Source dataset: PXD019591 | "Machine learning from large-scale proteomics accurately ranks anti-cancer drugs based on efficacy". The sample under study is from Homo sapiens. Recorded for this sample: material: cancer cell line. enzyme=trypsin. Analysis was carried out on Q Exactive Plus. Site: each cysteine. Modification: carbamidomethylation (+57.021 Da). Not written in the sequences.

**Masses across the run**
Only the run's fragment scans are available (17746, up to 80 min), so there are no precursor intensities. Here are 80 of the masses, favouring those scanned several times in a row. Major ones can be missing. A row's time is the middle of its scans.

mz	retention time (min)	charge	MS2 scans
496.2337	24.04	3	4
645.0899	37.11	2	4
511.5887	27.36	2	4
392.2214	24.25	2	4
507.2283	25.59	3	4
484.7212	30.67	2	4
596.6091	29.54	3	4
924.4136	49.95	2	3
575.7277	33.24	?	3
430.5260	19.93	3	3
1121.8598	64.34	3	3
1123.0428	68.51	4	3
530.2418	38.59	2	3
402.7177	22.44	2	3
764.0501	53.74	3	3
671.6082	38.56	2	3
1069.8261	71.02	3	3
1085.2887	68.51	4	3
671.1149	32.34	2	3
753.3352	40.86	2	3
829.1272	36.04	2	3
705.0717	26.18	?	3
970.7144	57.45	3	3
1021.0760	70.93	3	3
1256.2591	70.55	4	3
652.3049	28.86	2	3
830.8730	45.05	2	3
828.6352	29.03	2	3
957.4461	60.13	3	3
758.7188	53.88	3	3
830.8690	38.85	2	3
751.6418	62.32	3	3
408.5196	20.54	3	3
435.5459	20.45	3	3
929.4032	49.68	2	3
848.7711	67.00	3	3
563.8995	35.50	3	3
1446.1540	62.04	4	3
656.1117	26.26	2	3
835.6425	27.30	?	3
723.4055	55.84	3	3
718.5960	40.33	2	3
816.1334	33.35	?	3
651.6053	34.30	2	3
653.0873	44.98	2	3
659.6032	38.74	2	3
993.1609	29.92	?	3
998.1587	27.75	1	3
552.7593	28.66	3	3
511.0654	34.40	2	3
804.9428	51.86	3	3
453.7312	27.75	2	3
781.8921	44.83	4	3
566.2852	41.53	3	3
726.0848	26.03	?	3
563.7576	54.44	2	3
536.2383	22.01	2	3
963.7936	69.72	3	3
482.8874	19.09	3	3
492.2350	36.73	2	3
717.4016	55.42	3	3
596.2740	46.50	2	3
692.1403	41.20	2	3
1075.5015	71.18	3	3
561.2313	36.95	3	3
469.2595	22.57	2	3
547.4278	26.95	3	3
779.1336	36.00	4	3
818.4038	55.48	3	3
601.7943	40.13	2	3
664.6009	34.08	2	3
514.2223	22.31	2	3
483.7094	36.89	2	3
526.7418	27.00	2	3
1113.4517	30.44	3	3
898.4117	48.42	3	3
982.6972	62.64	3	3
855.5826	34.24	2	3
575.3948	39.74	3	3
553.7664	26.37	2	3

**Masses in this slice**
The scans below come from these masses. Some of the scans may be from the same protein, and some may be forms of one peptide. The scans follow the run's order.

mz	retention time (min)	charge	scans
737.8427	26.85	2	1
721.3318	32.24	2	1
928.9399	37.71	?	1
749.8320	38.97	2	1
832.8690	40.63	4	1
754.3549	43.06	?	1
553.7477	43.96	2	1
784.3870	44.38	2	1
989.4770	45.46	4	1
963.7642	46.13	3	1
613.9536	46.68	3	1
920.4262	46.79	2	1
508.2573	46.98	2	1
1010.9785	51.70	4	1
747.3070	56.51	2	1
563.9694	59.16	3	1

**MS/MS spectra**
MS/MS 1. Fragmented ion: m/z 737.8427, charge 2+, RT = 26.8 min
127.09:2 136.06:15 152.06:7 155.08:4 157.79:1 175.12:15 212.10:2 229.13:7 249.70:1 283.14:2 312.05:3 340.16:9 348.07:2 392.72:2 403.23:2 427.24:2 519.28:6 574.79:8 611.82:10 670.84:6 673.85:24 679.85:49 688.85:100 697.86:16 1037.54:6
Explained peaks: 688.85 is prec-H3PO4++, 175.12 is y1, 611.82 is y11-H3PO4++, 340.16 is b4, 1037.54 is y9-H3PO4, 519.28 is y9-H3PO4++, 155.08 is b2, 127.09 is a2, 403.23 is y3, 427.24 is y7-H3PO4++, 392.72 is y6++, 212.10 is b3
Putative peptide: GPGQPSS[Phospho]PQRLDR (probable); alternatively GPGQPS[Phospho]SPQRLDR (outside chance)
Same sequence; the site is what is uncertain.
Protein: CD2 antigen cytoplasmic tail-binding protein 2 (CD2BP2, O95400)

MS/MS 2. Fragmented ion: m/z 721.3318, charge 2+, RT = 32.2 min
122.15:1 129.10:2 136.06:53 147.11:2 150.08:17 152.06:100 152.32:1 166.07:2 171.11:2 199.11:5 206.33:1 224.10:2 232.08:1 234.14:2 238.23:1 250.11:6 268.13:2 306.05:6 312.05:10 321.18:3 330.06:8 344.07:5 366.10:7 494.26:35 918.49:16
Explained peaks: 494.26 is y10-H3PO4++, 918.49 is y9, 321.18 is y3, 147.11 is y1, 129.10 is y1-H2O, 234.14 is y2
Putative peptide: SAPTS[Phospho]PTATNISSK (probable)
Protein: Inactive tyrosine-protein kinase PEAK1 (PEAK1, Q9H792)

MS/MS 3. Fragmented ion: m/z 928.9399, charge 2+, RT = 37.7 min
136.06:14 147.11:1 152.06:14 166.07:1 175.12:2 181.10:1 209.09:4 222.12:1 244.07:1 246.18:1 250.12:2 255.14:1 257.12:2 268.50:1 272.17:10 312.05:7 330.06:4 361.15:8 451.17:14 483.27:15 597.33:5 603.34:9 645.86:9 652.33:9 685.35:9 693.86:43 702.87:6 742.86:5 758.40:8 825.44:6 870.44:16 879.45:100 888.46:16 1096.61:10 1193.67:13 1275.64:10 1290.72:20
Explained peaks: 1290.72 is y11, 1193.67 is y10, 1096.61 is y9, 645.86 is y11++, 597.33 is y10++, 209.09 is b2-NH3, 246.18 is y2, 147.11 is y1
Putative peptide: QPCT[Phospho]PPPQLQQQQVK (probable)
Protein: Cornifin-B (SPRR1B, P22528)

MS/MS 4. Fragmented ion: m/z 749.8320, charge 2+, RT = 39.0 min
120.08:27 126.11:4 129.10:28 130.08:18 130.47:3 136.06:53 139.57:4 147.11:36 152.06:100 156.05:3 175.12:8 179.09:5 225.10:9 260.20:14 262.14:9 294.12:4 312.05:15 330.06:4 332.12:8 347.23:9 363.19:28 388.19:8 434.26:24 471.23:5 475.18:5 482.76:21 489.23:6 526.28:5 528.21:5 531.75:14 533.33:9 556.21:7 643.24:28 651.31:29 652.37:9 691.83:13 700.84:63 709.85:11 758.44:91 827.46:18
Explained peaks: 758.44 is y8, 700.84 is prec-H3PO4++, 147.11 is y1, 129.10 is y1-H2O, 643.24 is b6-H3PO4, 120.08 is immonium F, 434.26 is y4, 482.76 is y10-H3PO4++, 130.08 is y1-NH3, 827.46 is y9-H3PO4, 260.20 is y2, 531.75 is y10++, 347.23 is y3, 533.33 is y5, 225.10 is int SH, 332.12 is b3-H2O, 556.21 is b5-H2O, 526.28 is y11-H3PO4++
Putative peptide: DSFSHS[Phospho]PGAVSSLK (secure)
Protein: WD repeat and coiled-coil-containing protein (WDCP, Q9H6R7)

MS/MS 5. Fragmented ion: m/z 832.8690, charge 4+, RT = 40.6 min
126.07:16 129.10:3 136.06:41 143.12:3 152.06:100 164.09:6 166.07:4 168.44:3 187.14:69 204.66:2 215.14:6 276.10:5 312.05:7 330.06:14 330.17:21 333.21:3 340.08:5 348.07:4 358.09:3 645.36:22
Explained peaks: 187.14 is a2, 645.36 is y6, 330.17 is b3, 215.14 is b2, 129.10 is y1-H2O, 333.21 is y3
Putative peptide: TIDLGAAAHYTGDKAS[Phospho]PDQNASTHT[Phospho]PQSSVK (outside chance); alternatively TIDLGAAAHYTGDKAS[Phospho]PDQNAS[Phospho]THTPQSSVK (outside chance); alternatively TIDLGAAAHYTGDKAS[Phospho]PDQNAST[Phospho]HTPQSSVK (outside chance)
Same sequence; the site is what is uncertain.
Protein: Clathrin interactor 1 (CLINT1, Q14677), if the peptide is right

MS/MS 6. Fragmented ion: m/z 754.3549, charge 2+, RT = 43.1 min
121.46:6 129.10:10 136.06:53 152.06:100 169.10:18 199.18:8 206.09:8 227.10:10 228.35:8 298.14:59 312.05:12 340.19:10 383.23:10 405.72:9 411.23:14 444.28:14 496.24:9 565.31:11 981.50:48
Explained peaks: 298.14 is b3, 169.10 is b2, 411.23 is b4, 444.28 is y4, 129.10 is y1-H2O, 383.23 is a4, 340.19 is int PEL
Putative peptide: APELPNTSSS[Phospho]PSLK (uncertain); alternatively APELPNTS[Phospho]SSPSLK (outside chance); alternatively APELPNTSS[Phospho]SPSLK (outside chance); alternatively APELPNT[Phospho]SSSPSLK (outside chance)
Same sequence; the site is what is uncertain.
Protein: Transcription factor SOX-13 (SOX13, Q9UN79)

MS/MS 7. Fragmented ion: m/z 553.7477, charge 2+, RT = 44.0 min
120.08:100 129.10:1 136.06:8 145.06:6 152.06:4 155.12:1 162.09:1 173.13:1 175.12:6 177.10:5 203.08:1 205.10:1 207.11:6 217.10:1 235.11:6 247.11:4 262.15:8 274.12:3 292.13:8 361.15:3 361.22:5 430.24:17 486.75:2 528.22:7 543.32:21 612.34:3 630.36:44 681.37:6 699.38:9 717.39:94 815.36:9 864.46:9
Explained peaks: 120.08 is immonium F, 717.39 is y7-H3PO4, 630.36 is y6-H3PO4, 543.32 is y5-H3PO4, 430.24 is y4-H3PO4, 864.46 is y8-H3PO4, 815.36 is y7, 292.13 is b3, 262.15 is y2, 528.22 is y4, 207.11 is int FS-CO, 235.11 is int FS, 145.06 is b2, 175.12 is y1, 177.10 is int GF-CO, 361.22 is y3, 361.15 is b4-H2O, 274.12 is b3-H2O, 205.10 is int GF, 217.10 is int FS-H2O
Putative peptide: SGFSSIS[Phospho]VSR (secure)
Protein: Keratin, type II cytoskeletal 6C (KRT6C, P48668) (or a close relative), a common contaminant

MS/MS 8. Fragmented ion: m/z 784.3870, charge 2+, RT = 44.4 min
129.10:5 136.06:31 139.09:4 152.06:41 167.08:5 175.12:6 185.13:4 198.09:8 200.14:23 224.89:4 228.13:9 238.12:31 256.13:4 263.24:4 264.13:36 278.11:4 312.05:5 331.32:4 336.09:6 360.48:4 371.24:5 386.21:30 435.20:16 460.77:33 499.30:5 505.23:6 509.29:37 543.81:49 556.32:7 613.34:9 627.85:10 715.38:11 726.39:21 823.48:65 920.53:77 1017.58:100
Explained peaks: 1017.58 is y11, 920.53 is y10, 823.48 is y9, 543.81 is y12-H3PO4++, 509.29 is y11++, 460.77 is y10++, 238.12 is int SPA-H2O, 627.85 is y14-H3PO4++, 613.34 is y7, 228.13 is int LGG, 198.09 is b2-H2O, 556.32 is y6, 336.09 is int PAS[Phospho], 175.12 is y1, 371.24 is y3, 499.30 is y5, 256.13 is int SPA
Putative peptide: QSPAS[Phospho]PPPLGGGAPVR (probable)
Protein: Protein scribble homolog (SCRIB, Q14160)

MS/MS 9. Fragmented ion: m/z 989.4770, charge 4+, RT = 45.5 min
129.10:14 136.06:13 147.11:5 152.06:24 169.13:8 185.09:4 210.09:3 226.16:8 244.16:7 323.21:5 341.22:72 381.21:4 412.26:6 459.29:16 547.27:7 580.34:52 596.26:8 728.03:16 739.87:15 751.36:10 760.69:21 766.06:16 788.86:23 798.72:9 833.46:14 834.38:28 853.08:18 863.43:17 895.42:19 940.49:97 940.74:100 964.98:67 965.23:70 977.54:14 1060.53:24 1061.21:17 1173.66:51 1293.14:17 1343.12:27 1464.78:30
Explained peaks: 341.22 is y3, 965.23 is prec-H3PO4++++ isotope, 964.98 is prec-H3PO4++++, 580.34 is y6, 1173.66 is y12, 1464.78 is y14, 788.86 is b14-H3PO4++, 1061.21 is y30+++, 977.54 is y10, 129.10 is y1-H2O, 596.26 is b10-H3PO4++, 226.16 is y2-H2O, 244.16 is y2, 412.26 is y4, 323.21 is y3-H2O, 147.11 is y1
Putative peptide: LS[Phospho]RGS[Phospho]IDREDGSLQGPIGNQHIYQPVGKPDPAAPPK (uncertain); alternatively LS[Phospho]RGSIDREDGS[Phospho]LQGPIGNQHIYQPVGKPDPAAPPK (outside chance); alternatively LSRGS[Phospho]IDREDGS[Phospho]LQGPIGNQHIYQPVGKPDPAAPPK (outside chance)
Same sequence; the site is what is uncertain.
Protein: Focal adhesion kinase 1 (PTK2, Q05397)

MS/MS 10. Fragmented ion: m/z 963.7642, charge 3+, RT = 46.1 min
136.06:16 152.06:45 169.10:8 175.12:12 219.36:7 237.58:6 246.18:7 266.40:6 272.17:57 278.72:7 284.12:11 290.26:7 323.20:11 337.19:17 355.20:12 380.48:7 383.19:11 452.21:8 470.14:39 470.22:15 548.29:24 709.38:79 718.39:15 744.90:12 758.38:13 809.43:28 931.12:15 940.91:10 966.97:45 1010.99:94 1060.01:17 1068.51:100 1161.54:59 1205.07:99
Explained peaks: 1068.51 is y21-H3PO4++, 1205.07 is y23-H3PO4++, 1010.99 is y20-H3PO4++, 709.38 is y13-H3PO4++, 1161.54 is y22-H3PO4++, 272.17 is y2, 809.43 is y15-H3PO4++, 548.29 is y10-H3PO4++, 931.12 is prec-H3PO4+++, 470.22 is b5, 758.38 is y13++, 744.90 is y14-H3PO4++, 175.12 is y1, 355.20 is a4, 323.20 is int PPK, 284.12 is b3, 383.19 is b4, 940.91 is b19++, 169.10 is int AP, 452.21 is b5-H2O
Putative peptide: [Gln->pyro-Glu]-QATVSWDSGGSDEAPPKPSRPGYPS[Phospho]PR (favoured); alternatively [Gln->pyro-Glu]-QATVSWDSGGSDEAPPKPS[Phospho]RPGYPSPR (outside chance)
Same sequence; the site is what is uncertain.
Protein: Focal adhesion kinase 1 (PTK2, Q05397)

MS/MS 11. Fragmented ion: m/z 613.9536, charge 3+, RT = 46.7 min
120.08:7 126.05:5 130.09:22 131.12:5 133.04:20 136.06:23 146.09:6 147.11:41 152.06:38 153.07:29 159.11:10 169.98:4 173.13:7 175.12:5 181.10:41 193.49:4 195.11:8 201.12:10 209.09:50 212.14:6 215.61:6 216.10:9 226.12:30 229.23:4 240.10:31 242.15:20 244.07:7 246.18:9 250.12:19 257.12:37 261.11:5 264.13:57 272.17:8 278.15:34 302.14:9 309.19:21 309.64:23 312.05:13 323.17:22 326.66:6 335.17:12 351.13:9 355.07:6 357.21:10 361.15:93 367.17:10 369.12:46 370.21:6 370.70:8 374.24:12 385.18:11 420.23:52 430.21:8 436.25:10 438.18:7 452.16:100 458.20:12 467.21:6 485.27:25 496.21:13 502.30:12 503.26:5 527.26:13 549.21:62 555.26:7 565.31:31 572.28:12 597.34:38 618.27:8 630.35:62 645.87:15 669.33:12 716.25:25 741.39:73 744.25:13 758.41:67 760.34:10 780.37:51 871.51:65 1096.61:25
Relative to scan 3, the neutral mass is about 17.03 Da lighter. The peaks in common include that scan's y1, y2, y9, y10++ and y11++.
Explained peaks: 452.16 is b4-H3PO4, 741.39 is y6-NH3, 758.41 is y6, 871.51 is y7, 630.35 is y5, 549.21 is b5-H3PO4, 420.23 is int PPPQ, 209.09 is b2, 369.12 is b3, 181.10 is a2, 147.11 is y1, 597.34 is y10++, 257.12 is int QQ, 226.12 is int PQ, 485.27 is y4-NH3, 1096.61 is y9, 716.25 is a6, 130.09 is y1-NH3, 323.17 is int PPQ, 242.15 is int QL, 133.04 is immonium C(cam), 645.87 is y11++, 744.25 is b6, 374.24 is y3, 502.30 is y4, 385.18 is int QQQ, 357.21 is y3-NH3, 436.25 is y7++, 246.18 is y2, 195.11 is int PP, 370.21 is int QLQ
Putative peptide: [Gln->pyro-Glu]-QPCT[Phospho]PPPQLQQQQVK (secure)
Protein: Cornifin-B (SPRR1B, P22528)

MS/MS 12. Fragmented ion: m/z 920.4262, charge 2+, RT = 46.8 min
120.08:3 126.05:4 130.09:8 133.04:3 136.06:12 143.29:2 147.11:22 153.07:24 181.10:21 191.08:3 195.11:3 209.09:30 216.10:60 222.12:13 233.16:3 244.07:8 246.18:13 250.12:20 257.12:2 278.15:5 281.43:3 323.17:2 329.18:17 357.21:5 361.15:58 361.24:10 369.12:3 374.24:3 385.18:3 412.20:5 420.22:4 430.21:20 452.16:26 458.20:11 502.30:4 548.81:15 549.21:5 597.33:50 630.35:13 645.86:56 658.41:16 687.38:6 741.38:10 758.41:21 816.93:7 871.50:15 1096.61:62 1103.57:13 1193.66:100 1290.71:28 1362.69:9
Same neutral mass as scan 11, in a different charge state and at about the same time. The peaks in common include that scan's y3, y4, y5, y6, y7, y9, y10++ and y11++.
Explained peaks: 1193.66 is y10, 1096.61 is y9, 645.86 is y11++, 597.33 is y10++, 209.09 is b2, 1290.71 is y11, 452.16 is b4-H3PO4, 147.11 is y1, 758.41 is y6, 181.10 is a2, 871.50 is y7, 548.81 is y9++, 630.35 is y5, 246.18 is y2, 741.38 is y6-NH3, 130.09 is y1-NH3, 687.38 is y12-H3PO4++, 549.21 is b5-H3PO4, 357.21 is y3-NH3, 420.22 is int PPPQ, 502.30 is y4, 374.24 is y3, 195.11 is int PP, 369.12 is b3, 385.18 is int QQQ, 191.08 is b2-H2O, 133.04 is immonium C(cam), 257.12 is int QQ, 323.17 is int PPQ
Putative peptide: [Gln->pyro-Glu]-QPCT[Phospho]PPPQLQQQQVK (secure)
Protein: Cornifin-B (SPRR1B, P22528)

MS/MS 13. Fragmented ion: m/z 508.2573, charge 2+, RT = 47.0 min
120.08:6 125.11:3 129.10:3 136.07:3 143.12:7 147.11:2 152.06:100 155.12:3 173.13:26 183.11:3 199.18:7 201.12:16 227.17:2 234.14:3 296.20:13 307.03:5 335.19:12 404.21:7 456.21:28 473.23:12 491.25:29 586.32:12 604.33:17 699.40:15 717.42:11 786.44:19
Explained peaks: 491.25 is y5-H3PO4, 173.13 is a2, 604.33 is y6-H3PO4, 201.12 is b2, 296.20 is b3-H2O, 335.19 is y3, 717.42 is y7-H3PO4, 404.21 is y4-H3PO4, 183.11 is b2-H2O, 129.10 is y1-H2O, 234.14 is y2, 147.11 is y1
Putative peptide: LSLLSS[Phospho]TSK (probable); alternatively LSLLS[Phospho]STSK (outside chance)
Same sequence; the site is what is uncertain.
Protein: Transcription factor AP-2-delta (TFAP2D, Q7Z6R9) (or a close relative)

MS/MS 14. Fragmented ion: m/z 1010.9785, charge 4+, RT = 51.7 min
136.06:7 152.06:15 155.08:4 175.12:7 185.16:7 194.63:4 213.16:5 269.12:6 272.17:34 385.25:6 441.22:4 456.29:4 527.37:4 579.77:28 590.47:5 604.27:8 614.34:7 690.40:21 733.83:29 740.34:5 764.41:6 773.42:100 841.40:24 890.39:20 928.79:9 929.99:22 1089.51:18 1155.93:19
Explained peaks: 272.17 is y2, 690.40 is y6, 175.12 is y1, 185.16 is a2, 385.25 is y3, 213.16 is b2, 456.29 is b5
Putative peptide: IVVGSSVAPGNTAPSPSSPTS[Phospho]PTSDATTSLEM[Oxidation]NNPHAIPR (outside chance); alternatively IVVGSSVAPGNTAPSPSS[Phospho]PTSPTSDATTSLEM[Oxidation]NNPHAIPR (outside chance); alternatively IVVGSSVAPGNTAPS[Phospho]PSSPTSPTSDATTSLEM[Oxidation]NNPHAIPR (outside chance)
Same sequence; the site is what is uncertain.
Protein: Protein numb homolog (NUMB, P49757), if the peptide is right

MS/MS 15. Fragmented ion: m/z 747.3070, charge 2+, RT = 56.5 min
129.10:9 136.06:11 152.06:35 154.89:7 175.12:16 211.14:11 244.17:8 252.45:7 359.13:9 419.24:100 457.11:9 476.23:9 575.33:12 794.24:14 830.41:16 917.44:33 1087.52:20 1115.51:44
Explained peaks: 419.24 is y3, 917.44 is y9-H3PO4, 830.41 is y8-H3PO4, 175.12 is y1, 575.33 is y5, 211.14 is b2
Putative peptide: LPS[Phospho]TSGS[Phospho]EGVPFR (favoured); alternatively LPST[Phospho]SGS[Phospho]EGVPFR (outside chance)
Same sequence; the site is what is uncertain.
Protein: Ephrin type-A receptor 2 (EPHA2, P29317)

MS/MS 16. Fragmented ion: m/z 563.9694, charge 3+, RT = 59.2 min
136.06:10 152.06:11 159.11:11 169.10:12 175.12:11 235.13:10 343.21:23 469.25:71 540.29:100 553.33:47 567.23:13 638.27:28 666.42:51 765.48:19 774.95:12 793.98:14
Explained peaks: 540.29 is y6-H3PO4, 469.25 is y5-H3PO4, 666.42 is b7, 553.33 is int PAVTLA, 638.27 is y6, 343.21 is y3, 765.48 is b8, 567.23 is y5, 169.10 is int PA, 175.12 is y1, 235.13 is y5-H3PO4++
Putative peptide: IPAVTLAVTSVAGS[Phospho]PAR (probable)
Protein: Microtubule cross-linking factor 1 (MTCL1, Q9Y4B5)

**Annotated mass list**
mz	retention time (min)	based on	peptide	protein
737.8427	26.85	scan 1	GPGQPSS[Phospho]PQRLDR (site uncertain)	CD2BP2
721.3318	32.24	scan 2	SAPTS[Phospho]PTATNISSK	PEAK1
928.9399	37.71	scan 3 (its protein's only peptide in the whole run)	QPCT[Phospho]PPPQLQQQQVK	SPRR1B (rests on one peptide)
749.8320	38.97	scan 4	DSFSHS[Phospho]PGAVSSLK	WDCP
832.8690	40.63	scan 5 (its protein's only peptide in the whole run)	TIDLGAAAHYTGDKAS[Phospho]PDQNASTHT[Phospho]PQSSVK (only a guess)	CLINT1, if the peptide is right (rests on one peptide)
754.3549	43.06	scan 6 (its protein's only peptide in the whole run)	APELPNTSSS[Phospho]PSLK (site uncertain)	SOX13 (rests on one peptide)
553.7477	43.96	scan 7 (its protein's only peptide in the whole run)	SGFSSIS[Phospho]VSR	KRT6C (or a close relative), a contaminant (rests on one peptide)
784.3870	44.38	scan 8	QSPAS[Phospho]PPPLGGGAPVR	SCRIB
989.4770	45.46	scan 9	LS[Phospho]RGS[Phospho]IDREDGSLQGPIGNQHIYQPVGKPDPAAPPK (site uncertain)	PTK2
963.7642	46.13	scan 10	[Gln->pyro-Glu]-QATVSWDSGGSDEAPPKPSRPGYPS[Phospho]PR (site uncertain)	PTK2
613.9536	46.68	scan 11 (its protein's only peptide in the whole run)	[Gln->pyro-Glu]-QPCT[Phospho]PPPQLQQQQVK	SPRR1B (rests on one peptide)
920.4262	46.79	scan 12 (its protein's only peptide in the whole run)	[Gln->pyro-Glu]-QPCT[Phospho]PPPQLQQQQVK	SPRR1B (rests on one peptide)
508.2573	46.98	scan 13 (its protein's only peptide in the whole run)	LSLLSS[Phospho]TSK (site uncertain)	TFAP2D (or a close relative) (rests on one peptide)
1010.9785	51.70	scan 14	IVVGSSVAPGNTAPSPSSPTS[Phospho]PTSDATTSLEM[Oxidation]NNPHAIPR (only a guess)	NUMB, if the peptide is right
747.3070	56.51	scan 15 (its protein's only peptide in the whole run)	LPS[Phospho]TSGS[Phospho]EGVPFR (site uncertain)	EPHA2 (rests on one peptide)
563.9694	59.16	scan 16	IPAVTLAVTSVAGS[Phospho]PAR	MTCL1

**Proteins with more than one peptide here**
- Scans 9 and 10: 2 peptides of Focal adhesion kinase 1 (PTK2, Q05397). These scans cover residues 698-724 and 839-874 of its 1052 residues.